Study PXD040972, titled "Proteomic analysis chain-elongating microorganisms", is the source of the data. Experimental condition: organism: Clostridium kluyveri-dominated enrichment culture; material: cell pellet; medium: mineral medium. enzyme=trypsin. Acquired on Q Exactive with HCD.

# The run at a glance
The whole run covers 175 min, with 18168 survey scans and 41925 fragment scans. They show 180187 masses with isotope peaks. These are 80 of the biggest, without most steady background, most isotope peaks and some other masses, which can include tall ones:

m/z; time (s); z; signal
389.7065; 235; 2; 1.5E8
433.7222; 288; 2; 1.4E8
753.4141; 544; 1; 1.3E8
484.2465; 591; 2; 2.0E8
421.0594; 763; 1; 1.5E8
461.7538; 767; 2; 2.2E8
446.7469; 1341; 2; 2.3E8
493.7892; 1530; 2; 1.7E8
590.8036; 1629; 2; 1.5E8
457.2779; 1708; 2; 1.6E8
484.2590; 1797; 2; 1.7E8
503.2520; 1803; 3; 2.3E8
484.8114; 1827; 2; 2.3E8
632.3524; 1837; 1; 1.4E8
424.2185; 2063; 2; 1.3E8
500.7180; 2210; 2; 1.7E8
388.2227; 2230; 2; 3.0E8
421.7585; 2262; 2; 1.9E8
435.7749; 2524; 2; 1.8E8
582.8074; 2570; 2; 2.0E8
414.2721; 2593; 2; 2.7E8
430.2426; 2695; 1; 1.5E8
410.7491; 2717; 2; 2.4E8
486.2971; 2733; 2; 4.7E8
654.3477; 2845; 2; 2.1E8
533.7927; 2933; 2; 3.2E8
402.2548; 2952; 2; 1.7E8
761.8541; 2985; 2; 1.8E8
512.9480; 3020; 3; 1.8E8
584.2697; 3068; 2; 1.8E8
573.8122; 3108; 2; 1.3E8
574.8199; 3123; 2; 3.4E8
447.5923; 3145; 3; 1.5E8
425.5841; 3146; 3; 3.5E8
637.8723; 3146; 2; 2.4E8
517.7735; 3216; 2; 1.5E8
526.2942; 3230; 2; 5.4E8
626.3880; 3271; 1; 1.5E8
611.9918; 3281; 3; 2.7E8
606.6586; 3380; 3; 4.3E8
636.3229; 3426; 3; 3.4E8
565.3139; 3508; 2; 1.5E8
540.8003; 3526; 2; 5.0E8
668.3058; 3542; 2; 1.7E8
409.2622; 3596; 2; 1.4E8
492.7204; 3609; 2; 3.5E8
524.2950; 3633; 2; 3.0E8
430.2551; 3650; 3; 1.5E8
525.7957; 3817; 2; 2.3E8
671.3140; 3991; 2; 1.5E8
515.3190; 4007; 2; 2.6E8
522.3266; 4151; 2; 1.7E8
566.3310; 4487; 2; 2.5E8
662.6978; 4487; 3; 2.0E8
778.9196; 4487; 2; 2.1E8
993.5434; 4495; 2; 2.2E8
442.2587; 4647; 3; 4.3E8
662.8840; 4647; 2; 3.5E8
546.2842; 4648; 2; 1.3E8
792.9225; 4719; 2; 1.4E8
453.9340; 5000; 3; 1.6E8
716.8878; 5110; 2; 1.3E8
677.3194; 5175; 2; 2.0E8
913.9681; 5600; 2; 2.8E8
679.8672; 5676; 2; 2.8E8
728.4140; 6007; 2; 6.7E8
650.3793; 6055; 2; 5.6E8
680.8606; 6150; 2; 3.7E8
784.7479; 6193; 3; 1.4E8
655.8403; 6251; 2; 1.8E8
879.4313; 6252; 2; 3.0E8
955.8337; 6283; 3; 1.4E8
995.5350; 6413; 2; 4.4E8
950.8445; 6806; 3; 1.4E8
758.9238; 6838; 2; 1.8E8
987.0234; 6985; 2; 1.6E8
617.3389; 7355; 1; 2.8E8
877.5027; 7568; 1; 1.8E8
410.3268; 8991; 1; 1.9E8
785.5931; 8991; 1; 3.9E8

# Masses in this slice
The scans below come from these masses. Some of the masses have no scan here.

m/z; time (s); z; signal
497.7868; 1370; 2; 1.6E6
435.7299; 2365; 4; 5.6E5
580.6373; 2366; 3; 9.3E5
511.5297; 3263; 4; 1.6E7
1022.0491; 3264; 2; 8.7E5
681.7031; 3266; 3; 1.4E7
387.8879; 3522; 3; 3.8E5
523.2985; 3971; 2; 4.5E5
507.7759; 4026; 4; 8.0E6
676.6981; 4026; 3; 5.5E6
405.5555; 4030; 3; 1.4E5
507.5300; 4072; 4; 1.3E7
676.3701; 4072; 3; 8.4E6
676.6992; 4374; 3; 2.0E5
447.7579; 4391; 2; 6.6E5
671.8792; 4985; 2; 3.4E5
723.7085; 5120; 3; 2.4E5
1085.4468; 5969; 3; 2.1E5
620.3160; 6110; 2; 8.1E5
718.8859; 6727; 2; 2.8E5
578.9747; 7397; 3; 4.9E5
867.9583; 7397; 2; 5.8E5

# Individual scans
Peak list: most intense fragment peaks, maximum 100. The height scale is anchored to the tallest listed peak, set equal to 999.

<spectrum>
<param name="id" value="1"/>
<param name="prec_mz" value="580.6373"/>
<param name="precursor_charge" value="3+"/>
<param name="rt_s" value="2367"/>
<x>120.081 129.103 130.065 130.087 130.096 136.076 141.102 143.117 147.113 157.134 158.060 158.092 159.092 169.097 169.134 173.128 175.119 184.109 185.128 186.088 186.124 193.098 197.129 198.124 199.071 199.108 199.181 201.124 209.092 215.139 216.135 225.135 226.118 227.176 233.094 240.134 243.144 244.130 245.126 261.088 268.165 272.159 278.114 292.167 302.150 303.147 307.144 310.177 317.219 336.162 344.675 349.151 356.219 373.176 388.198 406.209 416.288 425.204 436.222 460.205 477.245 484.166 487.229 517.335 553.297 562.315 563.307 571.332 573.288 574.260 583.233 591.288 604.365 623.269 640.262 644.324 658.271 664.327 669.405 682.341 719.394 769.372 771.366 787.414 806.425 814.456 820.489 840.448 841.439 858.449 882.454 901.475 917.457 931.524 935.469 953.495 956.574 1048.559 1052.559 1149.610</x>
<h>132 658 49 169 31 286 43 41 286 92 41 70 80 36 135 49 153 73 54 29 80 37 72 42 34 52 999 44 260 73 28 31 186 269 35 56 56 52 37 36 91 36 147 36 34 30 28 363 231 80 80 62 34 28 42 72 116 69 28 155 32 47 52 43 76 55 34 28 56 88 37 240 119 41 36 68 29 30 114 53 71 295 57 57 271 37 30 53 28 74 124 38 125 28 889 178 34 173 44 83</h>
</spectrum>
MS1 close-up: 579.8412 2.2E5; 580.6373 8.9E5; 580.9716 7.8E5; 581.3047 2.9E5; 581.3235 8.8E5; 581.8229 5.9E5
Possible sequences:
#1 NKYNAPVAISEKDYK	99%
Peak annotations:
129.103,y1-H2O
130.087,y1-NH3
136.076,immonium Y
147.113,y1
225.135,b2-H2O
226.118,b2-NH3
243.144,b2
268.165,internal APV
272.159,internal AIS
292.167,y2-H2O
310.177,y2
336.162,b6-NH3++
344.675,b6++
349.151,internal YNA
388.198,b3-H2O
406.209,b3
425.204,y3
460.205,internal SEKD
477.245,y8++
553.297,y4
574.260,b5-NH3
591.288,b5
664.327,y5-H2O
682.341,y5
769.372,y6
787.414,b7
858.449,b8
882.454,y7
953.495,y8
1052.559,y9
1149.610,y10

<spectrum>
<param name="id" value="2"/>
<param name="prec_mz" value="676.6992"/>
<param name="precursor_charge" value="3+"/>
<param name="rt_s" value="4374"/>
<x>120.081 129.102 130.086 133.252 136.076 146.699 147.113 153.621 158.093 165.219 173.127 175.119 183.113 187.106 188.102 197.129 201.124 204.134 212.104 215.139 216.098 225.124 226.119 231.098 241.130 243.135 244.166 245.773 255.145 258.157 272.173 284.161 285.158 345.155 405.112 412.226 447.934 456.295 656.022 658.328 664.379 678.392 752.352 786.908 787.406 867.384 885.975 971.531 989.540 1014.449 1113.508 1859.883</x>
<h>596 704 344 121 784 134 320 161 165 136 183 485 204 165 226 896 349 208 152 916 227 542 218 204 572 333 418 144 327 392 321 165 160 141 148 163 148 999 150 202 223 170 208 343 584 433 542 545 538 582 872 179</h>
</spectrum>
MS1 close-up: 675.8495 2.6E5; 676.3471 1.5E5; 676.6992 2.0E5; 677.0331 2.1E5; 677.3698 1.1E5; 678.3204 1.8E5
Possible sequences:
#1 TRPQMSTVRPGVFN(+0.98)ALPR	90%
Peak annotations:
120.081,immonium F
158.093,y1-NH3
175.119,y1
241.130,b2-NH3
255.145,y2-NH3
258.157,b2
272.173,y2
456.295,y4
664.379,y12++
786.908,b14++
787.406,b14++ isotope
885.975,y16++
971.531,y9

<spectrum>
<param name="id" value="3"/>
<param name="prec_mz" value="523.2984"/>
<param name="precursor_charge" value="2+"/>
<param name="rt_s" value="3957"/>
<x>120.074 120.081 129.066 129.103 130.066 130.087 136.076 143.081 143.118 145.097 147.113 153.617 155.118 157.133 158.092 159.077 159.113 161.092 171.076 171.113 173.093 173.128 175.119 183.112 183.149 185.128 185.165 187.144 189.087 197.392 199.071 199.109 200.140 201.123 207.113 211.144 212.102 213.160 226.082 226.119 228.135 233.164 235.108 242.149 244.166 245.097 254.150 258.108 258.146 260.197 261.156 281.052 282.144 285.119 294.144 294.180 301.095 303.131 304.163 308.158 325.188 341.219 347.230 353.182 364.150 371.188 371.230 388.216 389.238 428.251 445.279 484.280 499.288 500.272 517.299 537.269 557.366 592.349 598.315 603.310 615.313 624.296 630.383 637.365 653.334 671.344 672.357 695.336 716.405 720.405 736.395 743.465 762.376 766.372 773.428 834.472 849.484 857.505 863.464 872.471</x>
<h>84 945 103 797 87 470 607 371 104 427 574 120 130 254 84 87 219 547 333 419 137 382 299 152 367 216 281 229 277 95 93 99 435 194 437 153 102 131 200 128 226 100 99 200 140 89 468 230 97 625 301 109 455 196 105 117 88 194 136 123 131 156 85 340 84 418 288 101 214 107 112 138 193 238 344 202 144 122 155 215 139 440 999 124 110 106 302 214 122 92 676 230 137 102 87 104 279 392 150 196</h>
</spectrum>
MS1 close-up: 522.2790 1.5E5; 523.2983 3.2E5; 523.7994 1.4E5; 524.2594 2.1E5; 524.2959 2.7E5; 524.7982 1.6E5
Possible sequences:
#1 STNILQELK	99%
Peak annotations:
129.103,y1-H2O
130.087,y1-NH3
147.113,y1
161.092,a2
171.076,b2-H2O
189.087,b2
260.197,y2
285.119,b3-H2O
303.131,b3
341.219,internal NIL
371.230,y3-H2O
389.238,y3
499.288,y4-H2O
500.272,y4-NH3
517.299,y4
630.383,y5
743.465,y6
857.505,y7

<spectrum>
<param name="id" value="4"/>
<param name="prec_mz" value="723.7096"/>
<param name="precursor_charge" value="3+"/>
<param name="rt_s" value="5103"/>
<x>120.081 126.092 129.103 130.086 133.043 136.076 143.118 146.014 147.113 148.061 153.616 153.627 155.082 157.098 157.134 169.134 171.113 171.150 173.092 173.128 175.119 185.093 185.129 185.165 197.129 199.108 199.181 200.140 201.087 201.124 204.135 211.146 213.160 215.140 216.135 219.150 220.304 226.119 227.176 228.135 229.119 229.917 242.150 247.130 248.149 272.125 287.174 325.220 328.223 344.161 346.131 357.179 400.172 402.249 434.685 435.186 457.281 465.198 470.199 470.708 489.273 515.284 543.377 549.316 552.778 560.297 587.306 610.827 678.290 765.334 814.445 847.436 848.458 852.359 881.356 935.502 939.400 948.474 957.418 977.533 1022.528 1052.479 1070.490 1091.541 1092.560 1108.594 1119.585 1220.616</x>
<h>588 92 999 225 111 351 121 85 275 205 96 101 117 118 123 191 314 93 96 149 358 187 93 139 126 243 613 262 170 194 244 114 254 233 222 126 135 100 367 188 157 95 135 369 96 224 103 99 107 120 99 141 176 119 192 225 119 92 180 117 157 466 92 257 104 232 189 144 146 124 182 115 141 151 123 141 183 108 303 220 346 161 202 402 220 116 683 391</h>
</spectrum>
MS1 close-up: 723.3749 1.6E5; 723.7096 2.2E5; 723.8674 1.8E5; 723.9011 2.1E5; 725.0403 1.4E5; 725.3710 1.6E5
Possible sequences:
#1 KSEELPYTISEFTKPVDGK via the M+1 peak	65%
Peak annotations:
120.081,immonium F
129.103,y1-H2O
130.086,y1-NH3
136.076,immonium Y
147.113,y1
173.092,b3++
199.108,b2-NH3
204.135,y2
216.135,b2
515.284,y5
587.306,b5
610.827,y11++
948.474,b8

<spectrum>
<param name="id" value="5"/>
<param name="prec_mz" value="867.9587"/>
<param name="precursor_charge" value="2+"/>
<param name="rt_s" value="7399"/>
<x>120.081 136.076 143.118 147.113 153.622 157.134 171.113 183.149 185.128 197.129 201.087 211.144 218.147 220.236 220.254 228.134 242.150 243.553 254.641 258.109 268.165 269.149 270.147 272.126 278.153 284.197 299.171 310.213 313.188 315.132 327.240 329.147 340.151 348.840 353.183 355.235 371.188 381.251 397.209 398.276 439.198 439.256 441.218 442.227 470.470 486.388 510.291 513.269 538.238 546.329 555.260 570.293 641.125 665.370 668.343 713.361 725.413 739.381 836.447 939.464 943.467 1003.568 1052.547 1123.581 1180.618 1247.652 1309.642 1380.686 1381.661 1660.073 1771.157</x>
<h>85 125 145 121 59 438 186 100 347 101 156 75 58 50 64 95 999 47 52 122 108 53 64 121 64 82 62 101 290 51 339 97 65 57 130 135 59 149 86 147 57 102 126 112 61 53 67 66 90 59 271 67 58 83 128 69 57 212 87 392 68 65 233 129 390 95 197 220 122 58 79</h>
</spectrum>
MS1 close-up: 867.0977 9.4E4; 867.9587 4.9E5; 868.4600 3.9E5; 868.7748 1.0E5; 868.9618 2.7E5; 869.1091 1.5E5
Possible sequences:
#1 ALGLAEGALAEALNYMK	99%
Peak annotations:
136.076,immonium Y
143.118,internal LG-CO
147.113,y1
157.134,a2
171.113,internal LG
185.128,b2
201.087,internal AE
228.134,internal LN
242.150,b3
258.109,internal AEG
272.126,internal AEA
278.153,y2
284.197,internal LGL
299.171,internal ALN
313.188,internal GALA
327.240,a4
329.147,internal AEGA
355.235,b4
441.218,y3
538.238,y4-NH3
555.260,y4
665.370,b8-H2O
668.343,y5
739.381,y6
939.464,y8
1052.547,y9
1123.581,y10
1309.642,y12
1380.686,y13

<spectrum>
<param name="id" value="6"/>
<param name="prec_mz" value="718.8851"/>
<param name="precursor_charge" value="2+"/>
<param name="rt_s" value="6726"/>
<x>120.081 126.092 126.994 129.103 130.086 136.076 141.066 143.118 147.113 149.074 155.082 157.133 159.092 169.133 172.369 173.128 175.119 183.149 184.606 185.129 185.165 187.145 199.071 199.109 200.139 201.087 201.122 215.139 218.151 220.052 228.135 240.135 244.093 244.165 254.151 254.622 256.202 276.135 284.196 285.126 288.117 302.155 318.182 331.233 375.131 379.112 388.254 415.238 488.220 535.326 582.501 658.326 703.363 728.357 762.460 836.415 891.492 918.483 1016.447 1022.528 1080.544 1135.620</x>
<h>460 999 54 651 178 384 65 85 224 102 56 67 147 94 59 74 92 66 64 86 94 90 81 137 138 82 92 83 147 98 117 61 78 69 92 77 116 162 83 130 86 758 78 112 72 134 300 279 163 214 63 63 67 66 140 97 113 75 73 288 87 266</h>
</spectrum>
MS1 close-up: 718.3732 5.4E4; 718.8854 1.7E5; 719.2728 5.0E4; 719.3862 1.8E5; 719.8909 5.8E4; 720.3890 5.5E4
Possible sequences:
#1 (+42.01)-MKLMENIFGLAK	95%
#2 MK(+42.01)LMENIFGLAK	5%
Same sequence; the site is what is uncertain.
Peak annotations (first sequence):
120.081,immonium F
129.103,y1-H2O
130.086,y1-NH3
147.113,y1
200.139,y2-H2O
201.122,y2-NH3
218.151,y2
285.126,b2-NH3
302.155,b2
318.182,internal IFG
331.233,y3
375.131,internal MEN
388.254,y4
415.238,b3
488.220,internal LMEN
535.326,y5
762.460,y7
891.492,y8
1022.528,y9
1135.620,y10

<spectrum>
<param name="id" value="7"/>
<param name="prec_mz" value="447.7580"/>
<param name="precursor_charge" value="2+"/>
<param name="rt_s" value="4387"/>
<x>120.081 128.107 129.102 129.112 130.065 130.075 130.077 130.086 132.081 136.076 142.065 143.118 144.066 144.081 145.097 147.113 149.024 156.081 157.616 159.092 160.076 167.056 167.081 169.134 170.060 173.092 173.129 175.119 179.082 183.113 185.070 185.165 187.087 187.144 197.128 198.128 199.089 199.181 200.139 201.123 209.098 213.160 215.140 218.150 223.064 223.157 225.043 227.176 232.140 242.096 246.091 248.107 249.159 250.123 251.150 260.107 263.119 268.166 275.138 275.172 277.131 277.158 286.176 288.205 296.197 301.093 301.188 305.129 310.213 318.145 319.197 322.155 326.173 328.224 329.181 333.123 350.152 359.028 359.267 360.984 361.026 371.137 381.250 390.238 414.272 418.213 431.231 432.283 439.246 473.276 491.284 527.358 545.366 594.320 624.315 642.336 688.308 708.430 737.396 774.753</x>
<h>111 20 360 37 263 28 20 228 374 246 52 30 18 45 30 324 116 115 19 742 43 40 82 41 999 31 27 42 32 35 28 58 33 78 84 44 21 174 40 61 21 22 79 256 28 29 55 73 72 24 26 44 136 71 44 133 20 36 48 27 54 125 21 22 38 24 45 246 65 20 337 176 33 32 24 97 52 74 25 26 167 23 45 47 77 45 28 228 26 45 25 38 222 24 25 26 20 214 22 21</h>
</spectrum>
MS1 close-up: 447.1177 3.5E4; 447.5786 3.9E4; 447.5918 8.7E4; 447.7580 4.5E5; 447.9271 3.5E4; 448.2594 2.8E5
Possible sequences:
#1 WYILTAK	99%
Peak annotations:
129.102,y1-H2O
130.086,y1-NH3
136.076,immonium Y
147.113,y1
159.092,immonium W
200.139,y2-H2O
201.123,y2-NH3
218.150,y2
268.166,internal LTA-H2O
286.176,internal LTA
301.188,y3-H2O
310.213,internal ILT-H2O
319.197,y3
322.155,a2
328.224,internal ILT
350.152,b2
390.238,internal YIL
414.272,y4-H2O
432.283,y4
439.246,p-NH3++
491.284,internal YILT
527.358,y5-H2O
545.366,y5
708.430,y6

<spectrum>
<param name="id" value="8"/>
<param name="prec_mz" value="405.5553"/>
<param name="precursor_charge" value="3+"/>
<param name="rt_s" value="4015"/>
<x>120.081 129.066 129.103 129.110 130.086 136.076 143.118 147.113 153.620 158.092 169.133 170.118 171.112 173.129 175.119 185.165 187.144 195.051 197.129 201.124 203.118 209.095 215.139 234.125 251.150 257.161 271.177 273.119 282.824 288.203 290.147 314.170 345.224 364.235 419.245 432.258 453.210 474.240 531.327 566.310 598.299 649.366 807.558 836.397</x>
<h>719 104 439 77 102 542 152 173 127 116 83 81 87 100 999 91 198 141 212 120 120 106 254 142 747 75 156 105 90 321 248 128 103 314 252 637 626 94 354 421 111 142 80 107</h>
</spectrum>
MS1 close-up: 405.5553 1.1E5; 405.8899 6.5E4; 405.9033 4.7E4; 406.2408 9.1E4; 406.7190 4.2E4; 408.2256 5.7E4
Possible sequences:
#1 LHIIGDIYDR	95%
Peak annotations:
136.076,immonium Y
158.092,y1-NH3
175.119,y1
251.150,b2
273.119,y2-NH3
290.147,y2
364.235,b3
453.210,y3
649.366,b6

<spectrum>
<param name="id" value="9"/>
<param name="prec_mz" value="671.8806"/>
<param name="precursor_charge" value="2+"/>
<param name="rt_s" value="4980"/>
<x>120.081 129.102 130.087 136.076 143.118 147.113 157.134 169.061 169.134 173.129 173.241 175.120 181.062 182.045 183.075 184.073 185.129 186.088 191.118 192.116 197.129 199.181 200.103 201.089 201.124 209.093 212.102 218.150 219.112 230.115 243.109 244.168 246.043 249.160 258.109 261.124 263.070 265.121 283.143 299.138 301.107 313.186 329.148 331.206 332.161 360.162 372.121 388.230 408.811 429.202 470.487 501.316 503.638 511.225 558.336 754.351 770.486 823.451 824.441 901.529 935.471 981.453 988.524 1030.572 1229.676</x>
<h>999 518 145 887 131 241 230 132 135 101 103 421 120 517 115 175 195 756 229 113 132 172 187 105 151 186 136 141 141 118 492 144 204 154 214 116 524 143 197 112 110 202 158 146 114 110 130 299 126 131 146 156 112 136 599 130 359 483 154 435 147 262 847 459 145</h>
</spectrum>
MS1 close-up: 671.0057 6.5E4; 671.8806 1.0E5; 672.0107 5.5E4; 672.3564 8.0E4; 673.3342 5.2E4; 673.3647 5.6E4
Possible sequences:
#1 IAQEMVLGIGGVR	99%
Peak annotations:
157.134,a2
175.120,y1
185.129,b2
313.186,b3
329.148,internal AQE
331.206,y3
388.230,y4
501.316,y5
558.336,y6
770.486,y8
824.441,b8-H2O
901.529,y9
1030.572,y10
1229.676,y12

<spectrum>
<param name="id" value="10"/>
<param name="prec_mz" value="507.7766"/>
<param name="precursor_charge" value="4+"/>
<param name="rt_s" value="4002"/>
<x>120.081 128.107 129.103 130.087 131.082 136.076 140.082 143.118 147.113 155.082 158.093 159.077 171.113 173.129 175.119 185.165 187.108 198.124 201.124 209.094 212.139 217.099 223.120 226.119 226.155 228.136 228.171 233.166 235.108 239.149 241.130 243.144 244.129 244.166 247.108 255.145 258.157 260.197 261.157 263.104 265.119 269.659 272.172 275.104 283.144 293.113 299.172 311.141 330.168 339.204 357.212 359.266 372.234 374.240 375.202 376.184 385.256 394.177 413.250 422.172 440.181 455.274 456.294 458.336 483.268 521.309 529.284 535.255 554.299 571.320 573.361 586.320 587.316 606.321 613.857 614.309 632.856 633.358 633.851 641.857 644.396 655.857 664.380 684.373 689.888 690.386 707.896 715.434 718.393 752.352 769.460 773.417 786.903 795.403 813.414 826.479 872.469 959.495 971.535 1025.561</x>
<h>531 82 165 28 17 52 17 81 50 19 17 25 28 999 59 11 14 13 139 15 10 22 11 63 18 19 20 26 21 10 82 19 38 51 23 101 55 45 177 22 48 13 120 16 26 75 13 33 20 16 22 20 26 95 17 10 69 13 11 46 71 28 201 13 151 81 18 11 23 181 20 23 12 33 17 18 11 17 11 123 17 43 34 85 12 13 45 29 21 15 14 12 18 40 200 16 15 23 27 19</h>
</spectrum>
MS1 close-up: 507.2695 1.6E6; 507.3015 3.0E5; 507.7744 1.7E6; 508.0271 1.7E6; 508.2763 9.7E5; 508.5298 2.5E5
The same neutral mass as scan 2, in a different charge state, but 6 min earlier. Shared peaks include that scan's b2, b14++, y1, y2, y4, y9 and y12++.
Possible sequences:
#1 TRPQMSTVRPGVFN(+0.98)ALPR	99%
Peak annotations:
120.081,immonium F
158.093,y1-NH3
175.119,y1
241.130,b2-NH3
255.145,y2-NH3
258.157,b2
272.172,y2
385.256,y3
455.274,a4
456.294,y4
483.268,b4
529.284,b9++
554.299,y5-NH3
571.320,y5
606.321,b11++
613.857,y11++
614.309,b5
655.857,b12++
664.380,y12++
707.896,y13++
718.393,y6
773.417,y14++
786.903,b14++
813.414,b15-H2O++
971.535,y9

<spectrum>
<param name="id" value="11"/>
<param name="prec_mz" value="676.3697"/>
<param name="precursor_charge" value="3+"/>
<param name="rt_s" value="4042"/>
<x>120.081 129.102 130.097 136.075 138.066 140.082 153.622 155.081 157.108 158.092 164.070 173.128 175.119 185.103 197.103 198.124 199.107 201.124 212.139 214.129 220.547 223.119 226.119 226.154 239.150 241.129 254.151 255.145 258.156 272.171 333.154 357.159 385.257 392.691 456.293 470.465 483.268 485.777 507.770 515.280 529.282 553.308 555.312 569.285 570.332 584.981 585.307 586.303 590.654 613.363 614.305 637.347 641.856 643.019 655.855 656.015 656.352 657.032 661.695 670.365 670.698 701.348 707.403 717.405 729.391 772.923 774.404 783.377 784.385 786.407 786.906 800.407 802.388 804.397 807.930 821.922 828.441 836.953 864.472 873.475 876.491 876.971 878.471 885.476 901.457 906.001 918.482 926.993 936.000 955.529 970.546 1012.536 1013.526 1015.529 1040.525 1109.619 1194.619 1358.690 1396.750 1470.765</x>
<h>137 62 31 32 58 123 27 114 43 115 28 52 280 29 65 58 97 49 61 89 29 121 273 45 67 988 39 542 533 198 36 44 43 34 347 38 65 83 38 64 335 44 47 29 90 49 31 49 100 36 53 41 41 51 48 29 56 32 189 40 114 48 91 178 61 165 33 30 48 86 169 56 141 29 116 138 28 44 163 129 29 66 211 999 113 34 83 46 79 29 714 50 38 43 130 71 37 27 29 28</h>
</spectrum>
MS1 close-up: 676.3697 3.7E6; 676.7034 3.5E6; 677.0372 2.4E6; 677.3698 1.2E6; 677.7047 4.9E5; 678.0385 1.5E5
Relative to scan 2, this peptide measures about 0.99 Da lighter. Recurring here: that scan's b2, y1, y2 and y4. Moved by the same mass, divided by the ion's charge: scan 2's b14++ to 786.407, y9 to 970.546, y16++ to 885.476.
Possible sequences:
#1 TRPQMSTVRPGVFNALPR	99%
Peak annotations:
120.081,immonium F
155.081,internal PG
157.108,y1-H2O
158.092,y1-NH3
173.128,internal TV-CO
175.119,y1
198.124,internal PQ-CO
201.124,internal TV
226.119,internal PQ
241.129,b2-NH3
254.151,internal PGV
255.145,y2-NH3
258.156,b2
272.171,y2
333.154,internal FNA
357.159,internal PQM
385.257,y3
392.691,b7-H2O++
456.293,y4
483.268,b4
485.777,y9++
529.282,b9++
553.308,y5-NH3
555.312,y10-NH3++
570.332,y5
590.654,y16+++
613.363,y11++
614.305,b5
655.855,b12++
656.352,b12++ isotope
670.365,p-H2O+++
670.698,p-NH3+++
701.348,b6
707.403,y13++
717.405,y6
729.391,b13++
772.923,y14++
784.385,b7-H2O
786.407,b14++
802.388,b7
821.922,b15++
828.441,y15-NH3++
836.953,y15++
876.971,y16-NH3++
878.471,b16++
885.476,y16++
901.457,b8
918.482,b17-NH3++
926.993,b17++
970.546,y9
1040.525,b9-NH3
1109.619,y10-NH3

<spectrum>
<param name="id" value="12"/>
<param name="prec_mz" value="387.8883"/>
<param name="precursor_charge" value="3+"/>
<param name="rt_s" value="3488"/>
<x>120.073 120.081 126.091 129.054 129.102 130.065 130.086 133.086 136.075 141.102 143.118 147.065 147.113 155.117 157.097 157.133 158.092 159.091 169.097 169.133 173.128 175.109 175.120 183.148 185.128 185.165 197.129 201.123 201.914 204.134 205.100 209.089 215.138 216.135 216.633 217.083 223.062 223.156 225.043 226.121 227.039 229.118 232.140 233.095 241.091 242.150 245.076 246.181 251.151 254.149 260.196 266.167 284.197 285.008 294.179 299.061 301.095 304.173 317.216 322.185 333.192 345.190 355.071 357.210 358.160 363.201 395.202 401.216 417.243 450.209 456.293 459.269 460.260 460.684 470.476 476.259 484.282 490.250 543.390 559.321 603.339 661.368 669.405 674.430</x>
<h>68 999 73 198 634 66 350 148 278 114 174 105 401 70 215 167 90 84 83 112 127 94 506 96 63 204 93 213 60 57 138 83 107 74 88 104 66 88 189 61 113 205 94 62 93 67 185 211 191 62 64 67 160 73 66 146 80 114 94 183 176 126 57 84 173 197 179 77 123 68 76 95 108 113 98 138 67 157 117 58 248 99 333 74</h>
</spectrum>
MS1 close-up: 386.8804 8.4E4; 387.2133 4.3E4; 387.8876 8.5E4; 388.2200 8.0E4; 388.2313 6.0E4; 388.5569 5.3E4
Possible sequences:
#1 SKFPVLDEVK	95%
Peak annotations:
120.081,immonium F
129.102,y1-H2O
130.086,y1-NH3
147.113,y1
216.135,b2
246.181,y2
345.190,b3-H2O
357.210,y3-H2O
358.160,internal LDE
363.201,b3
460.260,b4
490.250,y4
559.321,b5
603.339,y5

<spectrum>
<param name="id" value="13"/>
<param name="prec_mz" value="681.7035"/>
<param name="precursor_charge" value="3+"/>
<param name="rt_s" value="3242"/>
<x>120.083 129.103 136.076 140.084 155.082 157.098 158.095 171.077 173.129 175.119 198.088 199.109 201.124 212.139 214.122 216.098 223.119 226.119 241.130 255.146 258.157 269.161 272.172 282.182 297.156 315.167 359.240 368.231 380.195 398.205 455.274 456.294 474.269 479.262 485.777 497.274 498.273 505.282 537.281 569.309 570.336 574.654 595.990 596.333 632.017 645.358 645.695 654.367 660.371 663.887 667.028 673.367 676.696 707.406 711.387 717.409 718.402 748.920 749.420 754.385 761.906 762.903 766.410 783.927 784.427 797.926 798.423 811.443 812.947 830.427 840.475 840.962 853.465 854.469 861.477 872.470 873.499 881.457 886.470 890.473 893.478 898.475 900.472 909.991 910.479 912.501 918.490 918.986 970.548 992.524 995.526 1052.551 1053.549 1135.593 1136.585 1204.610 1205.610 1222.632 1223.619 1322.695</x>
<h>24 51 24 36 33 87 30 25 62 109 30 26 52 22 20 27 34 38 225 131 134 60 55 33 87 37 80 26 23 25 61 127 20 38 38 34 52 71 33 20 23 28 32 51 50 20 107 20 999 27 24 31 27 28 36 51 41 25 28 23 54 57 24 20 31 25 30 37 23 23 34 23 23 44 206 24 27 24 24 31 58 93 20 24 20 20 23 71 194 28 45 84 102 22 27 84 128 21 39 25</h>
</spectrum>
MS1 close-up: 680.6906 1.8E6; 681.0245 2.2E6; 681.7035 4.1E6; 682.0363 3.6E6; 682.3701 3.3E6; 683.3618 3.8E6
Relative to scan 11, this peptide measures about 16.00 Da heavier. The peaks in common include that scan's y1, y2, y4, y5, y6, y9, y9++ and y13++. Shifted by that mass, divided by the ion's charge: scan 11's b9++ to 537.281, b16++ to 886.470, y16++ to 893.478, y16+++ to 595.990.
Possible sequences:
#1 TRPQM(+15.99)STVRPGVFNALPR	99%
Peak annotations:
120.083,immonium F
158.095,y1-NH3
175.119,y1
241.130,b2-NH3
255.146,y2-NH3
258.157,b2
272.172,y2
282.182,internal ALP
368.231,y3-NH3
456.294,y4
485.777,y9++
537.281,b9++
570.336,y5
595.990,y16+++
660.371,p-CH4SO+++
663.887,y12++
707.406,y13++
717.409,y6
754.385,b7-CH4SO
861.477,y16-CH4SO++
873.499,y8
886.470,b16++
893.478,y16++
970.548,y9

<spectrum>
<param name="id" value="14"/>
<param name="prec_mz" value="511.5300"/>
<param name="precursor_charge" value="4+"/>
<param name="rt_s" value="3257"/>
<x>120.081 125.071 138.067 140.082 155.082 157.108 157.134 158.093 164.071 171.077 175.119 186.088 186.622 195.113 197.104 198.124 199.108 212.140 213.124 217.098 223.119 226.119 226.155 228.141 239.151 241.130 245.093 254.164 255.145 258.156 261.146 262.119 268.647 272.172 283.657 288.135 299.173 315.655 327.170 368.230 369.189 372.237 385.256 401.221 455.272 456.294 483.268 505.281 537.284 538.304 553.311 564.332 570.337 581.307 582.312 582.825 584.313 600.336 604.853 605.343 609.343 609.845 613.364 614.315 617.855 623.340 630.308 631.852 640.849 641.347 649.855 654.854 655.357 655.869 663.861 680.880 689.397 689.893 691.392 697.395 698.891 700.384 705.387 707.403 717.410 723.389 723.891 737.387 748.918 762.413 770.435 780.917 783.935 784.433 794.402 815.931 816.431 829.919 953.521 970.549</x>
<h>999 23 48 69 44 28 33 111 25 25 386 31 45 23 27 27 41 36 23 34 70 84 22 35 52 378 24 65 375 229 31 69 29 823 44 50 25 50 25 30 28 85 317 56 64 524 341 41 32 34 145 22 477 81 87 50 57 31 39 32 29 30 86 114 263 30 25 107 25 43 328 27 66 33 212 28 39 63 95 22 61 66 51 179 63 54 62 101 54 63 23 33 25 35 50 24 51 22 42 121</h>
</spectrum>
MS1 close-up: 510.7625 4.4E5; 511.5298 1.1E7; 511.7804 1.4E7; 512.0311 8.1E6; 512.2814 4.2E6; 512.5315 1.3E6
Same neutral mass as scan 13, in a different charge state and at about the same time. Recurring here: that scan's b9++, y1, y2, y4, y5, y6, y9 and y13++.
Possible sequences:
#1 TRPQM(+15.99)STVRPGVFNALPR	99%
Peak annotations:
120.081,immonium F
155.082,internal PG
157.108,y1-H2O
158.093,y1-NH3
175.119,y1
186.088,internal NA
198.124,internal PQ-CO
226.119,internal PQ
241.130,b2-NH3
254.164,y2-H2O
255.145,y2-NH3
258.156,b2
262.119,internal FN
272.172,y2
299.173,internal NAL
315.655,b5++
368.230,y3-NH3
385.256,y3
401.221,internal PGVF
455.272,a4
456.294,y4
483.268,b4
537.284,b9++
553.311,y5-NH3
570.337,y5
604.853,y11-NH3++
613.364,y11++
614.315,b11++
630.308,b5
654.854,b12-H2O++
698.891,y13-NH3++
700.384,y6-NH3
707.403,y13++
717.410,y6
737.387,b13++
748.918,y14-CH4SO++
780.917,y14++
794.402,b14++
829.919,b15++
953.521,y9-NH3
970.549,y9

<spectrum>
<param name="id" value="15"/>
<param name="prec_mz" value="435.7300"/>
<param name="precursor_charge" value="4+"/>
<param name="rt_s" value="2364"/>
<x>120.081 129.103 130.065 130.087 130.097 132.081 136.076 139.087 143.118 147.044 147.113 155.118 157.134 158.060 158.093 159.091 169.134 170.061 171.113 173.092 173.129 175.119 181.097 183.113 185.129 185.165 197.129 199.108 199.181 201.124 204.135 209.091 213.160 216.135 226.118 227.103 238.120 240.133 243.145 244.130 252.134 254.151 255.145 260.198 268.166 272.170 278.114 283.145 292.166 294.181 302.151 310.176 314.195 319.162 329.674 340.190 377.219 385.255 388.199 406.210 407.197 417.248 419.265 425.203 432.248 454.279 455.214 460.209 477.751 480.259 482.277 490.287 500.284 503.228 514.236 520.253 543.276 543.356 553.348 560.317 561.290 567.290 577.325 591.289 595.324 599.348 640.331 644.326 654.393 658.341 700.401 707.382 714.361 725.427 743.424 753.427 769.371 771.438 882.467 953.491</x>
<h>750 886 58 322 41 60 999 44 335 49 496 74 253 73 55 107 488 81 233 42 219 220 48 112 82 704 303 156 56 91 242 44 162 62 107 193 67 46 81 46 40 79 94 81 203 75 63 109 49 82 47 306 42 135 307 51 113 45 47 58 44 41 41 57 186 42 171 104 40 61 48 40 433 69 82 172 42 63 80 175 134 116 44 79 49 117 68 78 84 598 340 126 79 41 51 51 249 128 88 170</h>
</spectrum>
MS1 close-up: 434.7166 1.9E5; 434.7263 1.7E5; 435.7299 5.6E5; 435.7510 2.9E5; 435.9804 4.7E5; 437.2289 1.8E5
Same neutral mass as scan 1, at another charge and at about the same time. The peaks in common include scan 1's b3, b5, y1, y2, y3, y6, y7 and y8.
Possible sequences:
#1 NKYNAPVAISEKDYK	99%
Peak annotations:
129.103,y1-H2O
130.087,y1-NH3
136.076,immonium Y
147.113,y1
226.118,b2-NH3
243.145,b2
268.166,internal APV
292.166,y2-H2O
310.176,y2
388.199,b3-H2O
406.210,b3
407.197,y3-H2O
425.203,y3
477.751,b9-NH3++
503.228,b4-NH3
520.253,b4
591.289,b5
769.371,y6
882.467,y7
953.491,y8

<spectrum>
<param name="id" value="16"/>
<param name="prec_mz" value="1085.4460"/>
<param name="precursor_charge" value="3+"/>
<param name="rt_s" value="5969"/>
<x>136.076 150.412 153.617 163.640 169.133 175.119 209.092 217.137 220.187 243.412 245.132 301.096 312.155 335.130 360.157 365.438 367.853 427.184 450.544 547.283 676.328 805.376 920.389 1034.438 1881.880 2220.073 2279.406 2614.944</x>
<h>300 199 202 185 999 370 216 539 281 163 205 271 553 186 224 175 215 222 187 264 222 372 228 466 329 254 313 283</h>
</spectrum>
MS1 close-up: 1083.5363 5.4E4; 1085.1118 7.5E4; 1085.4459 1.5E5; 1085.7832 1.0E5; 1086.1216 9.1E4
Possible sequences:
#1 IMDPVDIDDDYKNEDDYYNDEEGSIDR via the M+1 peak	80%
#2 IMDPVDIDDDYKN(+0.98)EDDYYNDEEGSIDR	5%
The extra dalton could be deamidation or an isotope peak.
Peak annotations (first sequence):
136.076,immonium Y
175.119,y1
217.137,a2
245.132,b2
312.155,internal DPV
360.157,b3
427.184,internal DPVD
547.283,y5
676.328,y6
805.376,y7
920.389,y8
1034.438,y9

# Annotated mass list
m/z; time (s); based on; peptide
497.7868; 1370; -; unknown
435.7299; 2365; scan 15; NKYNAPVAISEKDYK
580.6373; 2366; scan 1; NKYNAPVAISEKDYK
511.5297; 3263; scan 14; TRPQM(+15.99)STVRPGVFNALPR
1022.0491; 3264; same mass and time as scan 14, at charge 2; TRPQM(+15.99)STVRPGVFNALPR
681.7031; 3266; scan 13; TRPQM(+15.99)STVRPGVFNALPR
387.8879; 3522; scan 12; SKFPVLDEVK
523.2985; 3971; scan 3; STNILQELK
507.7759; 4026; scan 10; TRPQMSTVRPGVFN(+0.98)ALPR
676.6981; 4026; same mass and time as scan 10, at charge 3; TRPQMSTVRPGVFN(+0.98)ALPR
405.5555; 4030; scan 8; LHIIGDIYDR
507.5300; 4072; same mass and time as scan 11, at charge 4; TRPQMSTVRPGVFNALPR
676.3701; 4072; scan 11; TRPQMSTVRPGVFNALPR
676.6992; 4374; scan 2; TRPQMSTVRPGVFN(+0.98)ALPR
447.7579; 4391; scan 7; WYILTAK
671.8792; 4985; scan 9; IAQEMVLGIGGVR
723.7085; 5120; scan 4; KSEELPYTISEFTKPVDGK via the M+1 peak (uncertain)
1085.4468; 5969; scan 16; IMDPVDIDDDYKNEDDYYNDEEGSIDR via the M+1 peak (uncertain)
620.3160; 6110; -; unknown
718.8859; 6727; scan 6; (+42.01)-MKLMENIFGLAK (site uncertain)
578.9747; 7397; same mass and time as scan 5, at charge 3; ALGLAEGALAEALNYMK
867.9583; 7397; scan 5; ALGLAEGALAEALNYMK